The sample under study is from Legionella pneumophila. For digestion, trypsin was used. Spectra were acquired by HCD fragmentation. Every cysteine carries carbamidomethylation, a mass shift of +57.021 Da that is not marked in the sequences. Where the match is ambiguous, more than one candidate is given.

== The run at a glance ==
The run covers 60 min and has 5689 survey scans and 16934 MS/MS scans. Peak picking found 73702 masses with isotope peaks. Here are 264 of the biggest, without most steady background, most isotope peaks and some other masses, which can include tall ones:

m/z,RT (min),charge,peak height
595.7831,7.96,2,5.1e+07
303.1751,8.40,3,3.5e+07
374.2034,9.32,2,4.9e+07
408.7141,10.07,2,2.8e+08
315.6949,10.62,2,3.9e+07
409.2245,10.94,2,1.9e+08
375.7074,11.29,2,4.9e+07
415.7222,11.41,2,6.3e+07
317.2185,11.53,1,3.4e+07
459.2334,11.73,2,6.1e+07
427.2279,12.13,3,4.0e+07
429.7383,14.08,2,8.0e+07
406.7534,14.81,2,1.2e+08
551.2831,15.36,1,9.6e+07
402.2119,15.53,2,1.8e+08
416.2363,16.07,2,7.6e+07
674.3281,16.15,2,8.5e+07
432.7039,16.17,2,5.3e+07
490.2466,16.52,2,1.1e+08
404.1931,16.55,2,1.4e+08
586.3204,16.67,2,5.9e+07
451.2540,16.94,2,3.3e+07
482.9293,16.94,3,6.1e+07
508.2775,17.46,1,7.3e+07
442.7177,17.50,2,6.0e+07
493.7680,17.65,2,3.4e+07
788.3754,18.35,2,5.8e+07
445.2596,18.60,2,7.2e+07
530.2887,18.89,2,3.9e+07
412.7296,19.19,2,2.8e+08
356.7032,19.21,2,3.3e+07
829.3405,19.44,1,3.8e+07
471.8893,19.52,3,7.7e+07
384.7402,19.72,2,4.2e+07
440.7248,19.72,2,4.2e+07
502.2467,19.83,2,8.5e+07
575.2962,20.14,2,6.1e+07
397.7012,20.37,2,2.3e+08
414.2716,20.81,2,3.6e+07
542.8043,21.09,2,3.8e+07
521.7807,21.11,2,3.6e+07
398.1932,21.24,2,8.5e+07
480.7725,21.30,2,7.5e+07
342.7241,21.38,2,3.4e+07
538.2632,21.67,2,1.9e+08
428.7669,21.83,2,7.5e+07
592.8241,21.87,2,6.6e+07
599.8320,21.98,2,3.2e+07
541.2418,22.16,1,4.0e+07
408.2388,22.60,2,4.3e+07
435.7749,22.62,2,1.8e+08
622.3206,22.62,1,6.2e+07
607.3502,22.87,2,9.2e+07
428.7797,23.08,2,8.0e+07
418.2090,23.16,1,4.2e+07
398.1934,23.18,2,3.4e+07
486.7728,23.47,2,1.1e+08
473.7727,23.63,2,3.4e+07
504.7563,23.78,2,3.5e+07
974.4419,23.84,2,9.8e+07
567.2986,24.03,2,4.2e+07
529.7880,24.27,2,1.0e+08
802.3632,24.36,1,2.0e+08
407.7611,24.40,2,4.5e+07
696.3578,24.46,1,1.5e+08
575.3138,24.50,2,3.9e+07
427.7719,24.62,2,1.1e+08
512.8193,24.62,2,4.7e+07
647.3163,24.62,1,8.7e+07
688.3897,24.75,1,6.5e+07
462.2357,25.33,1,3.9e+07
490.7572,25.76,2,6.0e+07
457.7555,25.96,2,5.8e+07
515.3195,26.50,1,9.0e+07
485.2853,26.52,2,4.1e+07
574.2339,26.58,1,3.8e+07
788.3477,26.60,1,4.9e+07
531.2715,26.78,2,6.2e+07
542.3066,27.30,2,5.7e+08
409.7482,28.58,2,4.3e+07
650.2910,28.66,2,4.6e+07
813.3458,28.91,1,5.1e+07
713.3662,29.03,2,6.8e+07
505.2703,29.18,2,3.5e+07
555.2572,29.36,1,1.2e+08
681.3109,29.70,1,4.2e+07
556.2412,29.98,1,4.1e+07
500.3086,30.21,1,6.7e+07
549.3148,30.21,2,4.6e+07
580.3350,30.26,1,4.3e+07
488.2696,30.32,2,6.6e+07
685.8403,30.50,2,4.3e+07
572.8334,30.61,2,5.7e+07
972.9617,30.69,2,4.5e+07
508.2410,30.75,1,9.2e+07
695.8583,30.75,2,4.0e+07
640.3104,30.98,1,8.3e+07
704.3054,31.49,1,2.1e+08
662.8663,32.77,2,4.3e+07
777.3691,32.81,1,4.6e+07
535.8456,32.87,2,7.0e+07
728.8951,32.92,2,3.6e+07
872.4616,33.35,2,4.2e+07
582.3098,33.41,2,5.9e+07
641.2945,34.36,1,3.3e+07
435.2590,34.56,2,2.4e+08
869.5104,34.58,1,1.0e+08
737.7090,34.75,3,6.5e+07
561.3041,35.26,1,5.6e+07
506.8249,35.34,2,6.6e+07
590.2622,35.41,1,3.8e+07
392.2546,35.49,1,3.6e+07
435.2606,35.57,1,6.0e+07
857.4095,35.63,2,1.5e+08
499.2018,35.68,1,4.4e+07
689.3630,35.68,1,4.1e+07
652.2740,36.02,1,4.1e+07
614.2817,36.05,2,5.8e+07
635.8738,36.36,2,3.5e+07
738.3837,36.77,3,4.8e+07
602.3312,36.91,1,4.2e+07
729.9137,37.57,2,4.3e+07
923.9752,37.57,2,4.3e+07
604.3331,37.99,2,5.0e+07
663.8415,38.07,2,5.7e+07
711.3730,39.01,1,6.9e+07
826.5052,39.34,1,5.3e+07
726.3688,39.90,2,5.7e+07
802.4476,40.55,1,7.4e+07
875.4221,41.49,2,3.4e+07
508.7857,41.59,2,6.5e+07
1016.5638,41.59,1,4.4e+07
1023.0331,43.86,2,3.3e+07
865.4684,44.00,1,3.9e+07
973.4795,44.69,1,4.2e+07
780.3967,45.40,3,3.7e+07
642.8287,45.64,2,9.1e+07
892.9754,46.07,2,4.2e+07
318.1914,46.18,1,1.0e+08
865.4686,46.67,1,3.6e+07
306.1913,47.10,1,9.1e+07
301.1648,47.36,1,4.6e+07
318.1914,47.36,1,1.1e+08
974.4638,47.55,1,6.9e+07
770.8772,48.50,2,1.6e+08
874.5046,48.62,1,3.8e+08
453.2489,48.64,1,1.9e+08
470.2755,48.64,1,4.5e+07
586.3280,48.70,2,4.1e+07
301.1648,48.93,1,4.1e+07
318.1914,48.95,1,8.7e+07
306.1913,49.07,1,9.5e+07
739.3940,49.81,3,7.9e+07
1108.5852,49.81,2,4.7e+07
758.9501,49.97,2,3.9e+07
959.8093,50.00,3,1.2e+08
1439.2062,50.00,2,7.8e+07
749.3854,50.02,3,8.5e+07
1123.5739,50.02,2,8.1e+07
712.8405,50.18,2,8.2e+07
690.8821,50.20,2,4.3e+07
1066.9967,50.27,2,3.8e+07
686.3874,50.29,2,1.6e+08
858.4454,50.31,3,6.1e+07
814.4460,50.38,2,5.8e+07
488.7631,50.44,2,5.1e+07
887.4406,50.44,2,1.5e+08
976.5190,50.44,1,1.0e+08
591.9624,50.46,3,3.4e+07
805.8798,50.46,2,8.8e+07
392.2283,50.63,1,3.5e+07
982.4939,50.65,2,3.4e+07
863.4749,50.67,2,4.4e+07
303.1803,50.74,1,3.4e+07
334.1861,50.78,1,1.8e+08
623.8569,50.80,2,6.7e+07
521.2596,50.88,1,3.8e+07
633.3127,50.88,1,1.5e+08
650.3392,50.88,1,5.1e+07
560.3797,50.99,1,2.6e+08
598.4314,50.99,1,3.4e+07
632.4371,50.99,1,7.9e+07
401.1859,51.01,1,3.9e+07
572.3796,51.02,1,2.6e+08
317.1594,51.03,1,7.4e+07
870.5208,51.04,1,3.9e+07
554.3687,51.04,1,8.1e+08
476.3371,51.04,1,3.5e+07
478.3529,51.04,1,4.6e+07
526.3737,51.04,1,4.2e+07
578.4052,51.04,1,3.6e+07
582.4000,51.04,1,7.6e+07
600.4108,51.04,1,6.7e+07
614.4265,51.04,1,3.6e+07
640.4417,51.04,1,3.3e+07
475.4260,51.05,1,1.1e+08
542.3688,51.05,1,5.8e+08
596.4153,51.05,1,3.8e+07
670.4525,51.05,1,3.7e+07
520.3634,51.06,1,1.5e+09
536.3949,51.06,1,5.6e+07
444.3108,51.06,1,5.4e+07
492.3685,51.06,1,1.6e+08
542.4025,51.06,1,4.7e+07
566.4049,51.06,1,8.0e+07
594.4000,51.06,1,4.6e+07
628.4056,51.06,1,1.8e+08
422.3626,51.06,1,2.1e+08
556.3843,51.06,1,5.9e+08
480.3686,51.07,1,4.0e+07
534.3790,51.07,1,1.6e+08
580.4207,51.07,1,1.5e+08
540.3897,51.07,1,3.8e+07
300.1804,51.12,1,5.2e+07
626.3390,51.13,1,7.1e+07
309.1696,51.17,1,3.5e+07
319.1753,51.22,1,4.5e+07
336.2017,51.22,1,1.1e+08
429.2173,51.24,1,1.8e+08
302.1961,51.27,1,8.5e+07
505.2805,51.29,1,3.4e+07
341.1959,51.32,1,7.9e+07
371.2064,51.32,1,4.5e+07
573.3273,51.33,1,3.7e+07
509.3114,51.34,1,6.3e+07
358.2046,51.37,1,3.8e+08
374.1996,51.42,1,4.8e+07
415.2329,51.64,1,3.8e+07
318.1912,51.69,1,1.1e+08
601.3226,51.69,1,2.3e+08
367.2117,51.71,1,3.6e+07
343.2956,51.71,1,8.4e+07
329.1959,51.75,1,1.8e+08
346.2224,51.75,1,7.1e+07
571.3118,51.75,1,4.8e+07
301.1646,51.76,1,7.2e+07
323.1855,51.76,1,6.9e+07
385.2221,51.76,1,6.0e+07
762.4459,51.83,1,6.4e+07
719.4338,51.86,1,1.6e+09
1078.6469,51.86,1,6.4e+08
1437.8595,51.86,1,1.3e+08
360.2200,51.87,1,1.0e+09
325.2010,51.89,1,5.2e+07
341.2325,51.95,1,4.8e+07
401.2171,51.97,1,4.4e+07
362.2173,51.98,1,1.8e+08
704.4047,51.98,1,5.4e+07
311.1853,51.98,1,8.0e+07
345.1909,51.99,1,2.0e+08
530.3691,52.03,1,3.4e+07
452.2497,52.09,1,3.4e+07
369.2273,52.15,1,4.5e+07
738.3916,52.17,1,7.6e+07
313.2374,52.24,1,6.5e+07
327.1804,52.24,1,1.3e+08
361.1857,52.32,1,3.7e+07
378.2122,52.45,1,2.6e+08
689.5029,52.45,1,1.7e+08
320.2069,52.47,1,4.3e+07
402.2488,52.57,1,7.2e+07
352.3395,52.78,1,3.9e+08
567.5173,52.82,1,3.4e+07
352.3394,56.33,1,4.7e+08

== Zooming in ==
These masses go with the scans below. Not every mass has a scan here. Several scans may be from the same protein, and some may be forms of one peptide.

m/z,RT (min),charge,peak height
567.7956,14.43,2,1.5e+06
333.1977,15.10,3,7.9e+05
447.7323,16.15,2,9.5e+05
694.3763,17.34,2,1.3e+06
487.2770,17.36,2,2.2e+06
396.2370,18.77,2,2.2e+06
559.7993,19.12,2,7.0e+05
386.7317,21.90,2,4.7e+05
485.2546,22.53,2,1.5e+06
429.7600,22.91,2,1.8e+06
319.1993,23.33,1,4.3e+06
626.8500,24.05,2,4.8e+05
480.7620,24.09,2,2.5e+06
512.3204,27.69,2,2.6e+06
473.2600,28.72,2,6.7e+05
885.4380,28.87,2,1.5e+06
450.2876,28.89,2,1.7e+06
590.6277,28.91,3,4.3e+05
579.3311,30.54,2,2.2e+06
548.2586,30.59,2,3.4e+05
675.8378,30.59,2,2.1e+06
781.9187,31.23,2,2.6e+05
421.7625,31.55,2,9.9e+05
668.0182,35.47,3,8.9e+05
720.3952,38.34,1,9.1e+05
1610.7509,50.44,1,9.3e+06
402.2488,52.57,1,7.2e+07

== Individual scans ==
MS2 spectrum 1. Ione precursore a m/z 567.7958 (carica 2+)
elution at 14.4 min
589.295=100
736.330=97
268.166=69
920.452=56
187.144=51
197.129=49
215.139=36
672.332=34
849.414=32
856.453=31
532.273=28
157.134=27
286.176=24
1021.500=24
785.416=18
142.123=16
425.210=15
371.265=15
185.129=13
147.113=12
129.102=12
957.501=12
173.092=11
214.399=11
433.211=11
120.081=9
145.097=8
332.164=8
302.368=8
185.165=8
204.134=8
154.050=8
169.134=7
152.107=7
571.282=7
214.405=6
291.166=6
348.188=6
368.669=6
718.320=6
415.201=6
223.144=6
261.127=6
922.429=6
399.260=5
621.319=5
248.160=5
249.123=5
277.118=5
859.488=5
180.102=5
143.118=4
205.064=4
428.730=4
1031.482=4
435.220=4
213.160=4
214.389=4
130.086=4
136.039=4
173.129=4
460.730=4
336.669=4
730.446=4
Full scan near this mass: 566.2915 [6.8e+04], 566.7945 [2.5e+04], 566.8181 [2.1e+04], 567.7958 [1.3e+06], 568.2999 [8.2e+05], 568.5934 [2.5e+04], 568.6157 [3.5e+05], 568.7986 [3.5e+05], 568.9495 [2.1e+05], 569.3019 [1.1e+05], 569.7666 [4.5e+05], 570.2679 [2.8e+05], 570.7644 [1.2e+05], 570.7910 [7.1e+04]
Fragment annotation:
mz,ion
147.113,y1 +K
204.134,y2 +G
291.166,y3 +S
348.188,y4 +G
435.220,y5 +S
532.273,y6 +P
589.295,y7 +G
736.330,y8 +M[Oxidation]
368.669,y8 2+
849.414,y9 +I
425.210,y9 2+
920.452,y10 +A
460.730,y10 2+
1021.500,y11 +T
215.139,b2 +IT
286.176,b3 +A
399.260,b4 +I
129.102,y1-H2O
130.086,y1-NH3
571.282,y7-H2O
672.332,y8-CH4SO
718.320,y8-H2O
336.669,y8-CH4SO 2+
785.416,y9-CH4SO
856.453,y10-CH4SO
428.730,y10-CH4SO 2+
957.501,y11-CH4SO
197.129,b2-H2O
268.166,b3-H2O
187.144,a2
371.265,a4
145.097,int TA-CO
157.134,int AI-CO
173.092,int TA
185.129,int AI
205.064,int M[Oxidation]G
261.127,int IM[Oxidation]
332.164,int AIM[Oxidation]
415.201,int IM[Oxidation]GP
433.211,int TAIM[Oxidation]
Ranked matches: {"ITAIM[Oxidation]GPSGSGK": "99%"}
From: ATP-binding cassette domain-containing protein (ttg2A_1, A0A128YXY1)

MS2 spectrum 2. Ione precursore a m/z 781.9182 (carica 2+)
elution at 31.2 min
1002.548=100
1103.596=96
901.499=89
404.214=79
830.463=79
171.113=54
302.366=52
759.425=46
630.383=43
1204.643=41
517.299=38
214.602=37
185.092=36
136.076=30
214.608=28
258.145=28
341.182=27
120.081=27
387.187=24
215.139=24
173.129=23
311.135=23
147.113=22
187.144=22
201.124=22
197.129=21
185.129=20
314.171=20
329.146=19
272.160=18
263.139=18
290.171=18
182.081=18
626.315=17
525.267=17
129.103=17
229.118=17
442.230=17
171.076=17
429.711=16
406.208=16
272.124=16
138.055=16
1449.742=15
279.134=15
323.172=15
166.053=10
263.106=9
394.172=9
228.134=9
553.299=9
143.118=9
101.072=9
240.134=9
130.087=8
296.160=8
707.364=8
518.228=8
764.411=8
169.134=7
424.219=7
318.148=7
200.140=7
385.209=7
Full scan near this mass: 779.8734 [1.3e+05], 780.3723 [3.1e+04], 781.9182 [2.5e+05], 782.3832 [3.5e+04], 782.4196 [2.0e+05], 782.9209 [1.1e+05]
Fragment annotation: nothing assigned
Ranked matches: unidentified

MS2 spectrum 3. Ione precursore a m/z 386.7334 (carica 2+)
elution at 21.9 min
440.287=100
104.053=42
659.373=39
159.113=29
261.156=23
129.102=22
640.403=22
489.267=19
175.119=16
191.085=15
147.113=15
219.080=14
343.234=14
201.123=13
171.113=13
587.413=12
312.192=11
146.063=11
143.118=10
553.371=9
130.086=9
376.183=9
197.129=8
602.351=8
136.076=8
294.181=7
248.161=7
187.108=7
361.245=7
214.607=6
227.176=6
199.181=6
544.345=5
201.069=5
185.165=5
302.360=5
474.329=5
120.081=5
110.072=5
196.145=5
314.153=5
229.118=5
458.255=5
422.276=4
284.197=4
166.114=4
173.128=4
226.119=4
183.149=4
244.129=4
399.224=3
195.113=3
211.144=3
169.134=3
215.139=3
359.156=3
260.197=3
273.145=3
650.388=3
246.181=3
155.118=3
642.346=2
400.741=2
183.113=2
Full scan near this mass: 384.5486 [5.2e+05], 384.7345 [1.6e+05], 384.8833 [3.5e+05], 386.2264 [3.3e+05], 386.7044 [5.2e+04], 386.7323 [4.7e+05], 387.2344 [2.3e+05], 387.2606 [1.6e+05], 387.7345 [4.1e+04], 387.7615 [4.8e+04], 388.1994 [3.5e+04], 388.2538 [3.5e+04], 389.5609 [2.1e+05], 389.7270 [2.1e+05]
Fragment annotation:
mz,ion
147.113,y1 +K
261.156,y2 +N
376.183,y3 +D
489.267,y4 +L
602.351,y5 +I
659.373,y6 +G
171.113,b2 +IG
284.197,b3 +I
129.102,y1-H2O
130.086,y1-NH3
244.129,y2-NH3
359.156,y3-NH3
642.346,y6-NH3
143.118,a2
399.224,int GILD
Ranked matches: {"IGILDNK": "99%"}
From: Glutathione synthase/Ribosomal protein S6 modification enzyme (Glutaminyl transferase) (rimK_1, A0A378K1H3)

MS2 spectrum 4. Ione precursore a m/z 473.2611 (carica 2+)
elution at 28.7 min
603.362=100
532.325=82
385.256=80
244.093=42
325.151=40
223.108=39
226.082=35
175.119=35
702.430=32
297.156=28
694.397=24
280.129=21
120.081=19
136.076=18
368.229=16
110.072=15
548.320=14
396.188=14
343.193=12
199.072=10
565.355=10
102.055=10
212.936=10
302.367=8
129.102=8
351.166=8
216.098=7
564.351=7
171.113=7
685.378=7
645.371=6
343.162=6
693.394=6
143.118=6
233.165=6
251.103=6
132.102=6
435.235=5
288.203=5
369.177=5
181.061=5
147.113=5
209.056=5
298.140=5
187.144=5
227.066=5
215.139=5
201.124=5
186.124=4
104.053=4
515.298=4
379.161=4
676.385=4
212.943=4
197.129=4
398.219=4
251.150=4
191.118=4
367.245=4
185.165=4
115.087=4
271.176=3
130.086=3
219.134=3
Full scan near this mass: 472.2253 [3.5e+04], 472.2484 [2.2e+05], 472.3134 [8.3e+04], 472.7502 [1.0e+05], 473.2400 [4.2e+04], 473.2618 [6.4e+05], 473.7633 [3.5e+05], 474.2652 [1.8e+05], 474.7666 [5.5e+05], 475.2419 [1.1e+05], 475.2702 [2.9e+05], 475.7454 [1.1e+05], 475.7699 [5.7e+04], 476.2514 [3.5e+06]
Fragment annotation:
mz,ion
175.119,y1 +R
288.203,y2 +L
385.256,y3 +P
532.325,y4 +F
603.362,y5 +A
702.430,y6 +V
244.093,b2 +EN
343.162,b3 +V
271.176,y2-NH3
367.245,y3-H2O
368.229,y3-NH3
515.298,y4-NH3
226.082,b2-H2O
227.066,b2-NH3
325.151,b3-H2O
396.188,b4-H2O
102.055,a1
216.098,a2
143.118,int VA-CO
171.113,int VA
120.081,immonium F
Ranked matches: {"ENVAFPLR": "99%"}
From: ATP-binding cassette domain-containing protein (ttg2A_1, A0A128YXY1)

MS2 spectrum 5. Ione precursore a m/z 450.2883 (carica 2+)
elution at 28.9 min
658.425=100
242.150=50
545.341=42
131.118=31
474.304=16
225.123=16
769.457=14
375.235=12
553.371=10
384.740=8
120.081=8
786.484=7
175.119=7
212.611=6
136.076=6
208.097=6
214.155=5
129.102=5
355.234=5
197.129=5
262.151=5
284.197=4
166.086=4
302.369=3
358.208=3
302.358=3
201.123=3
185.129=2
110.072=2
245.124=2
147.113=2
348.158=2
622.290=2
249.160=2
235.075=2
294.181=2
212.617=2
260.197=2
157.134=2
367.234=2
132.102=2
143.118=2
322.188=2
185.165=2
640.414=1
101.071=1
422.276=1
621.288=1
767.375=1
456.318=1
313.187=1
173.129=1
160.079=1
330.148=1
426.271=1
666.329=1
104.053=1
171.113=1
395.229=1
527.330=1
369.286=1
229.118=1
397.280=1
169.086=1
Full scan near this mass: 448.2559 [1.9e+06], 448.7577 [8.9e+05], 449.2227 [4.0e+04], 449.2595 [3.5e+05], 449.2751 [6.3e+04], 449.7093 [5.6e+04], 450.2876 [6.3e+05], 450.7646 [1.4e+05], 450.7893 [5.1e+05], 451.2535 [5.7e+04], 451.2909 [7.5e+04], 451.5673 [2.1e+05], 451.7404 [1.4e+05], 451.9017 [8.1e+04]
Fragment annotation:
mz,ion
175.119,y1 +R
262.151,y2 +S
375.235,y3 +I
474.304,y4 +V
545.341,y5 +A
658.425,y6 +L
786.484,y7 +Q
242.150,b2 +LQ
355.234,b3 +L
426.271,b4 +A
245.124,y2-NH3
358.208,y3-NH3
527.330,y5-H2O
640.414,y6-H2O
769.457,y7-NH3
384.740,y7-H2O 2+
225.123,b2-NH3
214.155,a2
143.118,int AV-CO
157.134,int LA-CO
171.113,int AV
173.129,int IS-CO
185.129,int LA
201.123,int IS
284.197,int LAV
313.187,int QLA
397.280,int LAVI
101.071,immonium Q
Ranked matches: {"LQLAVISR": "99%"}
From: Lipoprotein (lpg2995, Q5ZR88)

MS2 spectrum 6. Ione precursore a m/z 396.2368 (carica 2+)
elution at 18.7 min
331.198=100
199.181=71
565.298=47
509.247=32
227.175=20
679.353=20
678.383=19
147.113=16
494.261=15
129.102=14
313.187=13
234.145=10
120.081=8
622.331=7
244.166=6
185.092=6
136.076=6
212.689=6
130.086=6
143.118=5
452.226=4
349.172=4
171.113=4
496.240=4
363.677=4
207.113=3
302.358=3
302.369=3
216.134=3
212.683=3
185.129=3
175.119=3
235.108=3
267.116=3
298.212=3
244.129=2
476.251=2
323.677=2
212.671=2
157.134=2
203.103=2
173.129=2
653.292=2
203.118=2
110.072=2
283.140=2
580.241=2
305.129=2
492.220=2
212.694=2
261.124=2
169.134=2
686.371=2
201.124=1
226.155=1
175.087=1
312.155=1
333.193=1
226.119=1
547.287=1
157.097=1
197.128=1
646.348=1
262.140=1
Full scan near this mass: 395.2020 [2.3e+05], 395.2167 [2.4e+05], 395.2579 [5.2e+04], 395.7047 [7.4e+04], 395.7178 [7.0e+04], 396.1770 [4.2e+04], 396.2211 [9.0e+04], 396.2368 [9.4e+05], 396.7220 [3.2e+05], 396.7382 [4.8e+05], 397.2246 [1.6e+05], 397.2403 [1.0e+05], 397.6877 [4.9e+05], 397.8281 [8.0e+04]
Fragment annotation:
mz,ion
147.113,y1 +K
234.145,y2 +S
331.198,y3 +P
494.261,y4 +Y
565.298,y5 +A
678.383,y6 +L
227.175,b2 +LL
298.212,b3 +A
129.102,y1-H2O
130.086,y1-NH3
216.134,y2-H2O
313.187,y3-H2O
476.251,y4-H2O
547.287,y5-H2O
199.181,a2
157.097,int PS-CO
157.134,int LA-CO
185.092,int PS
185.129,int LA
207.113,int AY-CO
235.108,int AY
261.124,int YP
136.076,immonium Y
Ranked matches: {"LLAYPSK": "99%"}
From: Lipoprotein (lpg2995, Q5ZR88)

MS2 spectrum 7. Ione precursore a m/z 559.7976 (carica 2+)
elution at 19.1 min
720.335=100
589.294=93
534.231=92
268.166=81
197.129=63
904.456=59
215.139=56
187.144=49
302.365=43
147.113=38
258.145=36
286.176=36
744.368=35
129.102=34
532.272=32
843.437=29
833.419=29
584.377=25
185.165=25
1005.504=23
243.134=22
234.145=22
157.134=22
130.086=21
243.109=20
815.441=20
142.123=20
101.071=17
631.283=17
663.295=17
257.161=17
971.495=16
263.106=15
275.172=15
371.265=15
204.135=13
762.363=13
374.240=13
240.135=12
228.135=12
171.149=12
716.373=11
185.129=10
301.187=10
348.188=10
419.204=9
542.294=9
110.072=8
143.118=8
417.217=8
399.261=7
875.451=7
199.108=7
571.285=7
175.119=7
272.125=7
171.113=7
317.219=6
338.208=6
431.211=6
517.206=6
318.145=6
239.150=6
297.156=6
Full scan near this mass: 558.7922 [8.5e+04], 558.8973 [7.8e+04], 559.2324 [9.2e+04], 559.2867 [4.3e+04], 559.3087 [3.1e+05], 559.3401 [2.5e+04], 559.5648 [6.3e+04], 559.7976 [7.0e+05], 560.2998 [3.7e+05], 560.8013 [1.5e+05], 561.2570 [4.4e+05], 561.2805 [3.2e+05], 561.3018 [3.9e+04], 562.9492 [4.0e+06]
Compared with scan 1, the neutral mass is about 16.00 Da lighter. The peaks in common include scan 1's b2, b3, b4, y1, y2, y4, y6 and y7. Moved by the same mass, divided by the ion's charge: scan 1's y8 to 720.335, y9 to 833.419, y9 2+ to 417.217, y10 to 904.456, y11 to 1005.504.
Fragment annotation:
mz,ion
147.113,y1 +K
204.135,y2 +G
348.188,y4 +GS
532.272,y6 +PS
589.294,y7 +G
720.335,y8 +M
833.419,y9 +I
417.217,y9 2+
904.456,y10 +A
1005.504,y11 +T
215.139,b2 +IT
286.176,b3 +A
399.261,b4 +I
129.102,y1-H2O
130.086,y1-NH3
571.285,y7-H2O
197.129,b2-H2O
268.166,b3-H2O
187.144,a2
371.265,a4
157.134,int AI-CO
185.129,int AI
Ranked matches: {"ITAIMGPSGSGK": "99%"}
From: ATP-binding cassette domain-containing protein (ttg2A_1, A0A128YXY1)
Probably co-isolated: RFDDPIVQK (2+), giving y2 275.172, y3 374.240, b3 419.204, b4 534.231, y5 584.377, b5 631.283, b6 744.368, b7 843.437, b8 971.495

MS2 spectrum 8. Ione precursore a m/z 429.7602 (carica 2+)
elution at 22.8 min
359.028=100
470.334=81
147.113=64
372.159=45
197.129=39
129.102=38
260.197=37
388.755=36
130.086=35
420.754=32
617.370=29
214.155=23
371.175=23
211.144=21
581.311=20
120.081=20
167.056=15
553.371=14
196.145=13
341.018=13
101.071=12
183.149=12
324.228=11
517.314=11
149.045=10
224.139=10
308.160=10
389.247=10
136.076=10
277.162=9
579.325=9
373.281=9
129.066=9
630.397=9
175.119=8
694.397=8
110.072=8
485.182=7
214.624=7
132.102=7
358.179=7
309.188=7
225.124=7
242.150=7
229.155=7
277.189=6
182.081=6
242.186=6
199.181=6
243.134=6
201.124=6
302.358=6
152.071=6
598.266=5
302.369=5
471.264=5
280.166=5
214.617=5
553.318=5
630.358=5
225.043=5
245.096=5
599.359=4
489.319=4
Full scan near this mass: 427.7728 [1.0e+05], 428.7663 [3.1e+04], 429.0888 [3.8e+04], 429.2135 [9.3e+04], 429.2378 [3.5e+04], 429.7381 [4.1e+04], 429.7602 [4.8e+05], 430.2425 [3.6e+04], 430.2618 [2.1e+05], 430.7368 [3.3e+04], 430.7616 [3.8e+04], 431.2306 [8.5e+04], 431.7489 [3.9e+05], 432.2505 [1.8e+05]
Fragment annotation:
mz,ion
147.113,y1 +K
260.197,y2 +L
373.281,y3 +L
470.334,y4 +P
617.370,y5 +M[Oxidation]
309.188,y5 2+
242.150,b2 +QI
129.102,y1-H2O
130.086,y1-NH3
242.186,y2-H2O
553.371,y5-CH4SO
277.189,y5-CH4SO 2+
224.139,b2-H2O
225.124,b2-NH3
371.175,b3-H2O
372.159,b3-NH3
581.311,b5-H2O
694.397,b6-H2O
101.071,a1
214.155,a2
420.754,precursor-H2O 2+
183.149,int PL-CO
211.144,int PL
245.096,int M[Oxidation]P
324.228,int PLL
358.179,int IM[Oxidation]P
471.264,int IM[Oxidation]PL
Ranked matches: {"QIM[Oxidation]PLLK": "99%"}
From: Lipoprotein (lpg2995, Q5ZR88)

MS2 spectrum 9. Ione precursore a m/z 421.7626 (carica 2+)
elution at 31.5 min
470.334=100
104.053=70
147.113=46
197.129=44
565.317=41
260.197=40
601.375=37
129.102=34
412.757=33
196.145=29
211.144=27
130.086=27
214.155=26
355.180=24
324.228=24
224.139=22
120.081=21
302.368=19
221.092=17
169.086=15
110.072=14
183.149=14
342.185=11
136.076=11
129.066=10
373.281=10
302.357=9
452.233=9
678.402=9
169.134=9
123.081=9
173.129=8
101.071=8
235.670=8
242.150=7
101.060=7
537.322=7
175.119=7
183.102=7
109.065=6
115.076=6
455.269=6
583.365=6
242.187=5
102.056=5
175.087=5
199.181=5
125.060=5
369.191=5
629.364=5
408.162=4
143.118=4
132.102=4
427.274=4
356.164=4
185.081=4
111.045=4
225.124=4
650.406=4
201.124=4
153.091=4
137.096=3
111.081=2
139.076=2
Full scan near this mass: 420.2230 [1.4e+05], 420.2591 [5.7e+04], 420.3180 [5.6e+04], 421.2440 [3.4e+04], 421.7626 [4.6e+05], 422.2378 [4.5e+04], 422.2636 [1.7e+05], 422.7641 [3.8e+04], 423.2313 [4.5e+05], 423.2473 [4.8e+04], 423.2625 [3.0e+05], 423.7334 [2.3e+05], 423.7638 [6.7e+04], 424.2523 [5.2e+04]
Compared with scan 8, this peptide measures about 16.00 Da lighter. Shared peaks include that scan's b2, y1, y2, y3 and y4. Moved by the same mass: scan 8's y5 to 601.375.
Fragment annotation:
mz,ion
147.113,y1 +K
260.197,y2 +L
373.281,y3 +L
470.334,y4 +P
235.670,y4 2+
601.375,y5 +M
242.150,b2 +QI
129.102,y1-H2O
130.086,y1-NH3
242.187,y2-H2O
224.139,b2-H2O
225.124,b2-NH3
355.180,b3-H2O
356.164,b3-NH3
452.233,b4-H2O
565.317,b5-H2O
678.402,b6-H2O
101.071,a1
214.155,a2
412.757,precursor-H2O 2+
183.149,int PL-CO
211.144,int PL
324.228,int PLL
342.185,int IMP
455.269,int IMPL
104.053,immonium M
Ranked matches: {"QIMPLLK": "99%"}
From: Lipoprotein (lpg2995, Q5ZR88)

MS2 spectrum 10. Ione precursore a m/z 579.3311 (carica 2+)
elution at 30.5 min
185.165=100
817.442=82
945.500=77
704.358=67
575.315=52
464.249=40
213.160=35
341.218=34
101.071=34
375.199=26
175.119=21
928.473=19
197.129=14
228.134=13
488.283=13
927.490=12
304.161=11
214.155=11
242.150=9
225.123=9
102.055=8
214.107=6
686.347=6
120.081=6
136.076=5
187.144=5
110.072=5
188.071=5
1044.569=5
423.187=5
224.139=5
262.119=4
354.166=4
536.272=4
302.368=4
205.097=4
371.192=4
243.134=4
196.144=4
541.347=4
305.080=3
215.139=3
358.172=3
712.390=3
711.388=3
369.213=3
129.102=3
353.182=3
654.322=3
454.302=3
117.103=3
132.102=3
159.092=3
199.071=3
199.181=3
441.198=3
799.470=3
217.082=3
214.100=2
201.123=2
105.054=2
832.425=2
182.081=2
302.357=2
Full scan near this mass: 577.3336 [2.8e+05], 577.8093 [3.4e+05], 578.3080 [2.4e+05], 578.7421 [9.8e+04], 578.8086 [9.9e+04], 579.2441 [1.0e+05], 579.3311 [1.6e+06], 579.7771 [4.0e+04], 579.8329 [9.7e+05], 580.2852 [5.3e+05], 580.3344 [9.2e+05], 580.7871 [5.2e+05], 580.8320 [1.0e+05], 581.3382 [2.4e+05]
Fragment annotation:
mz,ion
175.119,y1 +R
304.161,y2 +E
375.199,y3 +A
488.283,y4 +L
575.315,y5 +S
704.358,y6 +E
817.442,y7 +L
945.500,y8 +Q
1044.569,y9 +V
213.160,b2 +LV
341.218,b3 +Q
454.302,b4 +L
358.172,y3-NH3
686.347,y6-H2O
927.490,y8-H2O
928.473,y8-NH3
464.249,y8-H2O 2+
185.165,a2
199.071,int ES-H2O
201.123,int SL
214.155,int QL-CO
215.139,int LE-CO
217.082,int ES
225.123,int LE-H2O
228.134,int VQ
242.150,int QL
243.134,int LE
353.182,int QLE-H2O
371.192,int QLE
101.071,immonium Q
102.055,immonium E
Ranked matches: {"LVQLESLAER": "99%"}
From: Spermidine/putrescine import ATP-binding protein PotA (potA, Q5ZWE4)

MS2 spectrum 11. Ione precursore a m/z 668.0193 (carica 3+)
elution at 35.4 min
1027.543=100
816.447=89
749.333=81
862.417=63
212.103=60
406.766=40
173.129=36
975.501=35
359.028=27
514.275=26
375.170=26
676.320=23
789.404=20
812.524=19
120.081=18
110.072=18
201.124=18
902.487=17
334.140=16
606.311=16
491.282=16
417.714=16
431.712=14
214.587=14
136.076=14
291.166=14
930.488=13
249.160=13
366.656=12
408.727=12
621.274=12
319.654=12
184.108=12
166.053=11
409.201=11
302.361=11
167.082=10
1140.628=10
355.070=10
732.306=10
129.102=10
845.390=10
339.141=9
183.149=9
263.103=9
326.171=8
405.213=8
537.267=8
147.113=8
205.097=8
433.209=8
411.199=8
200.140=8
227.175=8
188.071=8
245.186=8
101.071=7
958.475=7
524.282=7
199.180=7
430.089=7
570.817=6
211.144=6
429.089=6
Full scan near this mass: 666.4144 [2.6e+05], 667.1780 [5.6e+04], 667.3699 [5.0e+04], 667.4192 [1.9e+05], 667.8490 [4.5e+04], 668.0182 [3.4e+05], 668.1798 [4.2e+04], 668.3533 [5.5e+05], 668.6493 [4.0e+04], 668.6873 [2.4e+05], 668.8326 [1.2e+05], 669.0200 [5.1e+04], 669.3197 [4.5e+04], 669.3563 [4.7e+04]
Fragment annotation:
mz,ion
147.113,y1 +K
291.166,y3 +SG
491.282,y5 +SI
606.311,y6 +D
816.447,y8 +PL
408.727,y8 2+
930.488,y9 +N
1027.543,y10 +P
514.275,y10 2+
1140.628,y11 +L
570.817,y11 2+
339.141,b3 +SNH
621.274,b6 +PAN
749.333,b7 +Q
375.170,b7 2+
862.417,b8 +I
431.712,b8 2+
975.501,b9 +L
129.102,y1-H2O
732.306,b7-NH3
366.656,b7-NH3 2+
845.390,b8-NH3
958.475,b9-NH3
173.129,int SI-CO
183.149,int LP-CO
184.108,int PN-CO
199.180,int IL-CO
201.124,int SI
211.144,int LP
212.103,int PN
227.175,int IL
326.171,int PLD
411.199,int PANQ
524.282,int PANQI
537.267,int PNPLD
101.071,immonium Q
110.072,immonium H
Ranked matches: {"SNHPANQILPNPLDSISGK": "99%"}
From: Lipoprotein (lpg2995, Q5ZR88)

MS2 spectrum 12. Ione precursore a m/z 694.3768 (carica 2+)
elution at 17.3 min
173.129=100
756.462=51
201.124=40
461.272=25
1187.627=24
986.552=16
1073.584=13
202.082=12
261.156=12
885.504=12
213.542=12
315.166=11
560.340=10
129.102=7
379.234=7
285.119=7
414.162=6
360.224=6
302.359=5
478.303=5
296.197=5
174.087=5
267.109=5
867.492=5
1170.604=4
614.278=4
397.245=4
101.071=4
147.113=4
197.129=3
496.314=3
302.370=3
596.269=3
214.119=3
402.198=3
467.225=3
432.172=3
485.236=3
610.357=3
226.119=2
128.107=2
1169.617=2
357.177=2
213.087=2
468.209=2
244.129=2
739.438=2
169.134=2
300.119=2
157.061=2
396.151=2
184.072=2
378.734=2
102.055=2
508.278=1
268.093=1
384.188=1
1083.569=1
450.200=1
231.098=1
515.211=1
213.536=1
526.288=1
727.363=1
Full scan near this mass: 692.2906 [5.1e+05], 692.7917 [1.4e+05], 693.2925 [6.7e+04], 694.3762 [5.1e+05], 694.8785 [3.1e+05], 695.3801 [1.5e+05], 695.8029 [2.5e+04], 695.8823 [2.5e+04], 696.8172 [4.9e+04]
Fragment annotation:
mz,ion
147.113,y1 +K
261.156,y2 +N
360.224,y3 +V
461.272,y4 +T
560.340,y5 +V
756.462,y7 +PV
378.734,y7 2+
885.504,y8 +E
986.552,y9 +T
1073.584,y10 +S
1187.627,y11 +N
201.124,b2 +TV
315.166,b3 +N
402.198,b4 +S
129.102,y1-H2O
244.129,y2-NH3
739.438,y7-NH3
867.492,y8-H2O
1169.617,y11-H2O
1170.604,y11-NH3
384.188,b4-H2O
485.236,b5-H2O
614.278,b6-H2O
173.129,a2
169.134,int PV-CO
174.087,int NS-CO
184.072,int NS-H2O
197.129,int PV
202.082,int NS
213.087,int TE-H2O
214.119,int VN
231.098,int TE
296.197,int PVV
397.245,int PVVT
432.172,int NSTE
496.314,int PVVTV
610.357,int PVVTVN
102.055,immonium E
Ranked matches: {"TVNSTEPVVTVNK": "99%"}
From: Lipoprotein (lpg2995, Q5ZR88)

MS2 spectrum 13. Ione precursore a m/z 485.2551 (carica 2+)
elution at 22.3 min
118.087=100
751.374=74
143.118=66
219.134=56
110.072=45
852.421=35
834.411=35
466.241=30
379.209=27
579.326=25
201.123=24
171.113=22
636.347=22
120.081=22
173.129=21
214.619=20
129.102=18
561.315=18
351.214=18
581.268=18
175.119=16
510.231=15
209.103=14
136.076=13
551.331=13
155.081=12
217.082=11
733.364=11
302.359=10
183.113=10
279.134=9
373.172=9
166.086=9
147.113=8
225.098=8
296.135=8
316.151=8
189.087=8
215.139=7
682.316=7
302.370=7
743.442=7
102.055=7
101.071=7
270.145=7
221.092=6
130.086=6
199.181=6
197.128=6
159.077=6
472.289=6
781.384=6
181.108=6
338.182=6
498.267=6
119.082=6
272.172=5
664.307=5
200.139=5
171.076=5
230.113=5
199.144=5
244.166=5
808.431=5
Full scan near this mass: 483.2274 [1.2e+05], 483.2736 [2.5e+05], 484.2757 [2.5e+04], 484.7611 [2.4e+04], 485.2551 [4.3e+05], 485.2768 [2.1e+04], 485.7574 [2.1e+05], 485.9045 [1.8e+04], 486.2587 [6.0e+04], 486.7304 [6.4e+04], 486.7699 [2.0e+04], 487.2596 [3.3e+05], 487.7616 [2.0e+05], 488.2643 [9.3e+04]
Fragment annotation:
mz,ion
118.087,y1 +V
219.134,y2 +T
171.113,b2 +GL
379.209,b4 +AH
466.241,b5 +S
579.326,b6 +L
636.347,b7 +G
751.374,b8 +D
852.421,b9 +T
201.123,y2-H2O
316.151,y3-H2O
373.172,y4-H2O
781.384,y8-H2O
561.315,b6-H2O
733.364,b8-H2O
834.411,b9-H2O
143.118,a2
351.214,a4
551.331,a6
181.108,int AH-CO
189.087,int DT-CO
209.103,int AH
217.082,int DT
225.098,int HS
296.135,int AHS
338.182,int HSL
110.072,immonium H
Ranked matches: {"GLAHSLGDTV": "99%"}
From: Lipoprotein (lpg2995, Q5ZR88)

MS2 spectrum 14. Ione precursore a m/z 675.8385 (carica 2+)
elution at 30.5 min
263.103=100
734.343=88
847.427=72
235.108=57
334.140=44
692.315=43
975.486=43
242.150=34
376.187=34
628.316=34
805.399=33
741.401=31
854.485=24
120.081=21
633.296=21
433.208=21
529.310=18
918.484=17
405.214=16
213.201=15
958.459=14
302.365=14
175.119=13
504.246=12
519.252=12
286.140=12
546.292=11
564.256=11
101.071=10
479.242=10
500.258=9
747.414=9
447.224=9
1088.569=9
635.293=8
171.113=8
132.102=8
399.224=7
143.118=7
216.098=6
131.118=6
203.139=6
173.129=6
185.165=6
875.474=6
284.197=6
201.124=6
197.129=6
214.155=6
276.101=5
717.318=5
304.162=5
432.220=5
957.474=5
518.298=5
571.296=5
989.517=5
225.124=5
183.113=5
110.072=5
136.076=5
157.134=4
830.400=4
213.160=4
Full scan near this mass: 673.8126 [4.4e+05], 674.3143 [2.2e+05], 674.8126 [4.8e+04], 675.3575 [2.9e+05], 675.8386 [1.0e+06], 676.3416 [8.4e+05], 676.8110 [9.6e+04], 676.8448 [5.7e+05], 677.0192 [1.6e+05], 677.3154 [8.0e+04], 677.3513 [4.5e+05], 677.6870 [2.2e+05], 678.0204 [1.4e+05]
Fragment annotation:
mz,ion
175.119,y1 +R
304.162,y2 +E
432.220,y3 +Q
519.252,y4 +S
633.296,y5 +N
734.343,y6 +T
847.427,y7 +I
975.486,y8 +Q
1088.569,y9 +L
263.103,b2 +DF
376.187,b3 +L
504.246,b4 +Q
717.318,y6-NH3
830.400,y7-NH3
957.474,y8-H2O
958.459,y8-NH3
479.242,y8-H2O 2+
235.108,a2
214.155,int LQ-CO
216.098,int TN
242.150,int LQ
101.071,immonium Q
120.081,immonium F
Ranked matches: {"DFLQITNSQER": "99%"}
From: Lipoprotein (lpg2995, Q5ZR88)

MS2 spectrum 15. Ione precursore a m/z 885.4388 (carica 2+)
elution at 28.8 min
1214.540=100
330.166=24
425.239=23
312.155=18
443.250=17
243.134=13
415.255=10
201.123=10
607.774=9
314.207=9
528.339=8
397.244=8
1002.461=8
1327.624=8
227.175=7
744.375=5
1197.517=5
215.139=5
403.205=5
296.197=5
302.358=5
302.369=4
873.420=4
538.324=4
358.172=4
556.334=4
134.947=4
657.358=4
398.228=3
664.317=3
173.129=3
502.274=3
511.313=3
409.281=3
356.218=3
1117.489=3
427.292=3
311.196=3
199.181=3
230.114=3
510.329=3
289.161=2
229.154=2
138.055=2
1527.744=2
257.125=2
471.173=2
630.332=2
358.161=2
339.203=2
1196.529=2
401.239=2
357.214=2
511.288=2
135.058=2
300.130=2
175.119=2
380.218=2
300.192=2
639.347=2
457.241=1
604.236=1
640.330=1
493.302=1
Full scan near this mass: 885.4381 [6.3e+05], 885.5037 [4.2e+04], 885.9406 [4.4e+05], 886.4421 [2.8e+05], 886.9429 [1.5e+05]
Fragment annotation:
mz,ion
175.119,y1 +R
289.161,y2 +N
403.205,y3 +N
502.274,y4 +V
630.332,y5 +Q
744.375,y6 +N
873.420,y7 +E
1002.461,y8 +E
1117.489,y9 +D
1214.540,y10 +P
607.774,y10 2+
1327.624,y11 +L
664.317,y11 2+
1527.744,y13 +SL
243.134,b2 +LE
330.166,b3 +S
443.250,b4 +L
556.334,b5 +L
1196.529,y10-H2O
1197.517,y10-NH3
312.155,b3-H2O
425.239,b4-H2O
538.324,b5-H2O
215.139,a2
415.255,a4
528.339,a5
173.129,int SL-CO
199.181,int LL-CO
201.123,int SL
227.175,int LL
296.197,int SLL-H2O
314.207,int SLL
471.173,int PDEE
Ranked matches: {"LESLLPDEENQVNNR": "99%"}
From: Lipoprotein (lpg2995, Q5ZR88)

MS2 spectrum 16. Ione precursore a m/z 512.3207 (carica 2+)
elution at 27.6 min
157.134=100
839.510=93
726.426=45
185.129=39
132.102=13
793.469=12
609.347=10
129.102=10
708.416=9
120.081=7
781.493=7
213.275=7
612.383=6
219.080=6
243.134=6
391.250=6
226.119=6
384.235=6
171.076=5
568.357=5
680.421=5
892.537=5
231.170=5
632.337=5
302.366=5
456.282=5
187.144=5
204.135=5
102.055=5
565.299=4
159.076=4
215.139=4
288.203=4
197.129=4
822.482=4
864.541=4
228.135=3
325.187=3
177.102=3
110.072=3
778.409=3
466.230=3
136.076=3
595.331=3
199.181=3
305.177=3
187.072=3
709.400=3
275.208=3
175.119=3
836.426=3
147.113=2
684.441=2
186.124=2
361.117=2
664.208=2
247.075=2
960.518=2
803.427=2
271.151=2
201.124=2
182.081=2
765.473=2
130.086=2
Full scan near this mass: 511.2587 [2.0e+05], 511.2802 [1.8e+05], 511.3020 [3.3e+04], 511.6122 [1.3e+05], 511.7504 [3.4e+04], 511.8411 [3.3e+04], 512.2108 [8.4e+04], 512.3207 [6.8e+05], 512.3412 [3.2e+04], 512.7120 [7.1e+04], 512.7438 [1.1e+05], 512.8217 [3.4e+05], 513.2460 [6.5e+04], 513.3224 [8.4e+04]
Fragment annotation:
mz,ion
132.102,y1 +L
231.170,y2 +V
456.282,y4 +PQ
612.383,y5 +R
726.426,y6 +N
839.510,y7 +I
185.129,b2 +AI
568.357,b5 +INR
793.469,b7 +PQ
892.537,b8 +V
709.400,y6-NH3
822.482,y7-NH3
157.134,a2
765.473,a7
864.541,a8
226.119,int PQ
228.135,int IN
271.151,int NR
325.187,int PQV
384.235,int INR
Ranked matches: {"AIINRPQVL": "99%"}
From: Spermidine/putrescine import ATP-binding protein PotA (potA, Q5ZWE4)

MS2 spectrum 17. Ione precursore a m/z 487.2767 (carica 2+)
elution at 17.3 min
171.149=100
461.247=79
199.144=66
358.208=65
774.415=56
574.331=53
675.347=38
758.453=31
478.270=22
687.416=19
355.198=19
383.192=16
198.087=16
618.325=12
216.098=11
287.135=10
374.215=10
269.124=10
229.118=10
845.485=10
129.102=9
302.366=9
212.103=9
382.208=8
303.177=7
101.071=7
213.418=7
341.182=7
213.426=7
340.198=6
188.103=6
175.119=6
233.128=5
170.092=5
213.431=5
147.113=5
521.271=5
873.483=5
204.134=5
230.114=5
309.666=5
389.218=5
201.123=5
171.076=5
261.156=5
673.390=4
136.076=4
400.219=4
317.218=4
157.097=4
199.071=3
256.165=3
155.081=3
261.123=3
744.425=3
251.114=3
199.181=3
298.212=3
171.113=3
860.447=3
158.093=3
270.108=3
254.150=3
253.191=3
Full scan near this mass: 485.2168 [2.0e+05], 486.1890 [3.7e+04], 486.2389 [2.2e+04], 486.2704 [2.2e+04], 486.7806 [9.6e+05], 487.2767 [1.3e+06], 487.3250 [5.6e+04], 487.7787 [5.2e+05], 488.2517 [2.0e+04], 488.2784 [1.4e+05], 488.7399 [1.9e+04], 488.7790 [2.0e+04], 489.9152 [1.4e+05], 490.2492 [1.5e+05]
Fragment annotation:
mz,ion
175.119,y1 +R
303.177,y3 +AG
374.215,y4 +A
461.247,y5 +S
574.331,y6 +I
687.416,y7 +L
758.453,y8 +A
845.485,y9 +S
216.098,b2 +QS
287.135,b3 +A
400.219,b4 +L
158.093,y1-NH3
198.087,b2-H2O
199.071,b2-NH3
269.124,b3-H2O
270.108,b3-NH3
382.208,b4-H2O
383.192,b4-NH3
101.071,a1
188.103,a2
478.270,precursor-H2O 2+
212.103,int SAA-H2O
230.114,int SAA
298.212,int ALI
Ranked matches: {"QSALISAAGR": "99%"}
From: Lipoprotein (lpg2995, Q5ZR88)

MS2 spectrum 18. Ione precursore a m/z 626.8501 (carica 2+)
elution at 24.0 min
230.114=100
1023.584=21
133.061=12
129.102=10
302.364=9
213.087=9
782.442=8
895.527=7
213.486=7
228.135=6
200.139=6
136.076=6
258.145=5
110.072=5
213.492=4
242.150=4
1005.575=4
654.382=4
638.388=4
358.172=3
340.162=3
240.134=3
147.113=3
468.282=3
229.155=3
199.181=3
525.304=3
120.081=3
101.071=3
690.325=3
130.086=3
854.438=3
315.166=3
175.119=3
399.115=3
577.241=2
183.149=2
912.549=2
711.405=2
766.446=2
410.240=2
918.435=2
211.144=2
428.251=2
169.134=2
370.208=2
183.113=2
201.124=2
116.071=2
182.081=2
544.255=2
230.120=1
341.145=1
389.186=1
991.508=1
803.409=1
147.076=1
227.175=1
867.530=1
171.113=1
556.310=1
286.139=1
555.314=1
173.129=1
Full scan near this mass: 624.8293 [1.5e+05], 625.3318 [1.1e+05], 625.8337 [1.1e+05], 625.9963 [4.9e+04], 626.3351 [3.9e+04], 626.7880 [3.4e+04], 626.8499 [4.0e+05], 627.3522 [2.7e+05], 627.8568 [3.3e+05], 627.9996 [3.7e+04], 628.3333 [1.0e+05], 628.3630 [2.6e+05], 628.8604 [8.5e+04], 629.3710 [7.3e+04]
Fragment annotation:
mz,ion
133.061,y1 +N
230.114,y2 +P
358.172,y3 +Q
258.145,b2 +KE
468.282,b4 +PI
555.314,b5 +S
654.382,b6 +V
711.405,b7 +G
782.442,b8 +A
895.527,b9 +I
1023.584,b10 +Q
213.087,y2-NH3
340.162,y3-H2O
341.145,y3-NH3
240.134,b2-H2O
1005.575,b10-H2O
867.530,a9
173.129,int IS-CO
183.113,int IS-H2O
183.149,int PI-CO
201.124,int IS
211.144,int PI
228.135,int VGA
242.150,int IQ
315.166,int SVGA
370.208,int GAIQ
410.240,int AIQP
525.304,int PISVGA
101.071,immonium Q
Ranked matches: {"KEPISVGAIQPN": "99%"}
From: Apolipoprotein N-acyltransferase (cutE, A0A378K3L9)

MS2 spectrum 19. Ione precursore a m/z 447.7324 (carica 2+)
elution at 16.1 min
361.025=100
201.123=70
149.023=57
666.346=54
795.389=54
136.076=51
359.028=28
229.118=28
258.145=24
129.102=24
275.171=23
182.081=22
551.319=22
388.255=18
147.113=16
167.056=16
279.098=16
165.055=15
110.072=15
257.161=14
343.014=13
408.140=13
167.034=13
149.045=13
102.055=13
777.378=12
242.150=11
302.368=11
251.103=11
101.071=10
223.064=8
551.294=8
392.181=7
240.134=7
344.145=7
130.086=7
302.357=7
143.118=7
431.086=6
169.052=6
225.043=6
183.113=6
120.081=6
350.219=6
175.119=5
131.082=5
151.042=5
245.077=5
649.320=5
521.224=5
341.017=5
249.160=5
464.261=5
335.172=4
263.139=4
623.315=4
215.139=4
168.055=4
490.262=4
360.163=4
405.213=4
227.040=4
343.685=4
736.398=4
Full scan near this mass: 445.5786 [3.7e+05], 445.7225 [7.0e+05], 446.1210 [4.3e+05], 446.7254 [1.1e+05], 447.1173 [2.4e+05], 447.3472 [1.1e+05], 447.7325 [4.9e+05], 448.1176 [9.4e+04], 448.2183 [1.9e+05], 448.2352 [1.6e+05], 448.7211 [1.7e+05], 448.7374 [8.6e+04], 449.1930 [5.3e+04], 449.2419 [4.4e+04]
Fragment annotation:
mz,ion
147.113,y1 +K
275.171,y2 +Q
388.255,y3 +L
551.319,y4 +Y
666.346,y5 +D
795.389,y6 +E
229.118,b2 +VE
344.145,b3 +D
129.102,y1-H2O
130.086,y1-NH3
257.161,y2-H2O
258.145,y2-NH3
649.320,y5-NH3
777.378,y6-H2O
201.123,a2
242.150,int LQ
245.077,int ED
251.103,int DY-CO
279.098,int DY
392.181,int DYL
405.213,int YLQ
408.140,int EDY
521.224,int EDYL
101.071,immonium Q
102.055,immonium E
136.076,immonium Y
Ranked matches: {"VEDYLQK": "99%"}
From: Apolipoprotein N-acyltransferase (cutE, A0A378K3L9)

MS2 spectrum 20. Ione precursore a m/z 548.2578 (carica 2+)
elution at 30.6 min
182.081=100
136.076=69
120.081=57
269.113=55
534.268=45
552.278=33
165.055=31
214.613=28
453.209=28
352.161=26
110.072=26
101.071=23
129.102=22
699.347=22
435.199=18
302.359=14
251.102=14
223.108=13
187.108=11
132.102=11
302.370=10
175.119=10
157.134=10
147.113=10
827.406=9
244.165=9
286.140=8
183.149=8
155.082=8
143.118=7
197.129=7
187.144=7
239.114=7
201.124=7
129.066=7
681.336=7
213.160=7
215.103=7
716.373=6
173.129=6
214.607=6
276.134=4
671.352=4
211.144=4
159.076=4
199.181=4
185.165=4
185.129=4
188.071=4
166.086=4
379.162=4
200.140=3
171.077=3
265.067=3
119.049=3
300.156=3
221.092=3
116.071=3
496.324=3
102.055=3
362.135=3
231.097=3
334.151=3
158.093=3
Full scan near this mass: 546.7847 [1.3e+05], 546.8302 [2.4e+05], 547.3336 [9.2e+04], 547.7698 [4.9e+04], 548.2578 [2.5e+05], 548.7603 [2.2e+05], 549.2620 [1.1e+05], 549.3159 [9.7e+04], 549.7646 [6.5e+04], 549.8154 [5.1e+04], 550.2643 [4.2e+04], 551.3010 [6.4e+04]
Fragment annotation:
mz,ion
182.081,y1 +Y
269.113,y2 +S
215.103,b2 +DV
352.161,b3 +H
453.209,b4 +T
552.278,b5 +V
699.347,b6 +F
827.406,b7 +Q
251.102,y2-H2O
379.162,y3-H2O
334.151,b3-H2O
435.199,b4-H2O
534.268,b5-H2O
681.336,b6-H2O
187.108,a2
671.352,a6
173.129,int TV-CO
201.124,int TV
239.114,int HT
276.134,int FQ
101.071,immonium Q
110.072,immonium H
120.081,immonium F
136.076,immonium Y
Ranked matches: {"DVHTVFQSY": "99%"}
From: Spermidine/putrescine import ATP-binding protein PotA (potA, Q5ZWE4)

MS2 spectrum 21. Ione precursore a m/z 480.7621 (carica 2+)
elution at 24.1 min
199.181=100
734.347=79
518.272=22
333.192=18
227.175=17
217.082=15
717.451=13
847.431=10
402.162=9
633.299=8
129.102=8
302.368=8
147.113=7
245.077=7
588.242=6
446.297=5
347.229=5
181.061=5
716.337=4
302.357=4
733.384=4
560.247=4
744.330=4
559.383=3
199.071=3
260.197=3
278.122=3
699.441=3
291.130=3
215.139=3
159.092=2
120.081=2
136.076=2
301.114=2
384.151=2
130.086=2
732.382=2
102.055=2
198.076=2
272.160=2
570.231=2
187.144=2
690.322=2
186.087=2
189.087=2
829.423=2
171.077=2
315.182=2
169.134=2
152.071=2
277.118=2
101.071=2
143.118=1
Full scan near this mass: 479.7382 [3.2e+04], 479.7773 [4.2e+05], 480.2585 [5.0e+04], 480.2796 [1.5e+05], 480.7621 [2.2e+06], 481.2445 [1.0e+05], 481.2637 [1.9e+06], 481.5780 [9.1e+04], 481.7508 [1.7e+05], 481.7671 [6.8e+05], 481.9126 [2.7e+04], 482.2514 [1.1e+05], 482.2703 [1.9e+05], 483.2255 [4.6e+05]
Fragment annotation:
mz,ion
147.113,y1 +K
333.192,y2 +W
518.272,y4 +GQ
633.299,y5 +D
734.347,y6 +T
847.431,y7 +I
227.175,b2 +LI
129.102,y1-H2O
130.086,y1-NH3
315.182,y2-H2O
716.337,y6-H2O
829.423,y7-H2O
199.181,a2
186.087,int GQ
187.144,int IT-CO
189.087,int TD-CO
199.071,int TD-H2O
215.139,int IT
217.082,int TD
301.114,int DGQ
402.162,int TDGQ
101.071,immonium Q
159.092,immonium W
Ranked matches: {"LITDGQWK": "99%"}
From: Lipoprotein (lpg2995, Q5ZR88)

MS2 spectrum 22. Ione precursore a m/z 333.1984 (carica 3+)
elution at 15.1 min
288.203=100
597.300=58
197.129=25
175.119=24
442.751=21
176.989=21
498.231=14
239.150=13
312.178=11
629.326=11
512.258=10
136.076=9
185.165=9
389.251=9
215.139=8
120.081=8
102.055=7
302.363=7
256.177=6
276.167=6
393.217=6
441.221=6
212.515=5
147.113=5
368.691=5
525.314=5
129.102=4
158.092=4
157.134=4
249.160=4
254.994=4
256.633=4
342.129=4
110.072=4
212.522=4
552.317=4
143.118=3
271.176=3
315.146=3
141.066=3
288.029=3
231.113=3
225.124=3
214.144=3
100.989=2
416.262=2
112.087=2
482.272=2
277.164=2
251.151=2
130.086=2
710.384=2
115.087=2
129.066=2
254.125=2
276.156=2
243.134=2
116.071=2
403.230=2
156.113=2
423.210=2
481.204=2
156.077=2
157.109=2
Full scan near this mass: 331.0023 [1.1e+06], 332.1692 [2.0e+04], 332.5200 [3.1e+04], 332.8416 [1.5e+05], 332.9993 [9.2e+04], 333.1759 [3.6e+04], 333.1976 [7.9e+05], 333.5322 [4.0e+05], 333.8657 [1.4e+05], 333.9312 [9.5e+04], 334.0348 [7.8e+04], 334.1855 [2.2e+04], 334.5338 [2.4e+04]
Fragment annotation:
mz,ion
175.119,y1 +R
288.203,y2 +I
403.230,y3 +D
629.326,y5 +PE
393.217,y6 2+ +R
442.751,y7 2+ +V
710.384,b6
157.109,y1-H2O
158.092,y1-NH3
271.176,y2-NH3
185.165,a2
342.129,int PED
482.272,int VRPE
498.231,int RPED
102.055,immonium E
112.087,immonium R-NH3
Ranked matches: {"IVRPEDIR": "99%"}
From: Spermidine/putrescine import ATP-binding protein PotA (potA, Q5ZWE4)

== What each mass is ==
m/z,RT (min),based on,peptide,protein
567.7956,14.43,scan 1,ITAIM[Oxidation]GPSGSGK,ATP-binding cassette domain-containing protein (A0A128YXY1)
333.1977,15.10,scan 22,IVRPEDIR,potA
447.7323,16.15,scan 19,VEDYLQK,cutE
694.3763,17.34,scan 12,TVNSTEPVVTVNK,Lipoprotein (Q5ZR88)
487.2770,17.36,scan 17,QSALISAAGR,Lipoprotein (Q5ZR88)
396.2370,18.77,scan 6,LLAYPSK,Lipoprotein (Q5ZR88)
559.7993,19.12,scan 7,ITAIMGPSGSGK,ATP-binding cassette domain-containing protein (A0A128YXY1)
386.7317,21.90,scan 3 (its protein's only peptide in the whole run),IGILDNK,Glutathione synthase/Ribosomal protein S6 modification enzyme (Glutaminyl transferase) (A0A378K1H3) (rests on one peptide)
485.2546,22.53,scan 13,GLAHSLGDTV,Lipoprotein (Q5ZR88)
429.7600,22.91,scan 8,QIM[Oxidation]PLLK,Lipoprotein (Q5ZR88)
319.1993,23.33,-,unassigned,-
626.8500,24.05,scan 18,KEPISVGAIQPN,cutE
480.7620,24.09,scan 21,LITDGQWK,Lipoprotein (Q5ZR88)
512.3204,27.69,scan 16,AIINRPQVL,potA
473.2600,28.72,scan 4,ENVAFPLR,ATP-binding cassette domain-containing protein (A0A128YXY1)
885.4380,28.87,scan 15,LESLLPDEENQVNNR,Lipoprotein (Q5ZR88)
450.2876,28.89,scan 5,LQLAVISR,Lipoprotein (Q5ZR88)
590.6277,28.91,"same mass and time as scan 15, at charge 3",LESLLPDEENQVNNR,Lipoprotein (Q5ZR88)
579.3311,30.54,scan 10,LVQLESLAER,potA
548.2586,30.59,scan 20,DVHTVFQSY,potA
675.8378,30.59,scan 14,DFLQITNSQER,Lipoprotein (Q5ZR88)
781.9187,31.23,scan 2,unassigned,-
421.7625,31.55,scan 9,QIMPLLK,Lipoprotein (Q5ZR88)
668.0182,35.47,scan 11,SNHPANQILPNPLDSISGK,Lipoprotein (Q5ZR88)
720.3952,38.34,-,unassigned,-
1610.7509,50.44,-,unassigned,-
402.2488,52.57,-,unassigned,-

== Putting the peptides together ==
- Scans 1, 4 and 7: 2 peptides of ATP-binding cassette domain-containing protein (ttg2A_1, A0A128YXY1). These scans cover residues 33-44 and 101-108 of its 265 residues.
- Scans 5, 6, 8, 9, 11, 12, 13, 14, 15, 17 and 21: 10 peptides of Lipoprotein (lpg2995, Q5ZR88). These scans cover residues 26-38, 64-81, 163-177, 209-216, 237-255, 431-441, 468-474, 477-483 and 594-603 of its 603 residues.
- Scans 10, 16, 20 and 22: 4 peptides of Spermidine/putrescine import ATP-binding protein PotA (potA, Q5ZWE4). These scans cover residues 78-86, 122-131, 149-157 and 280-287 of its 364 residues.
- Scans 18 and 19: 2 peptides of Apolipoprotein N-acyltransferase (cutE, A0A378K3L9). These scans cover residues 230-241 and 287-293 of its 511 residues.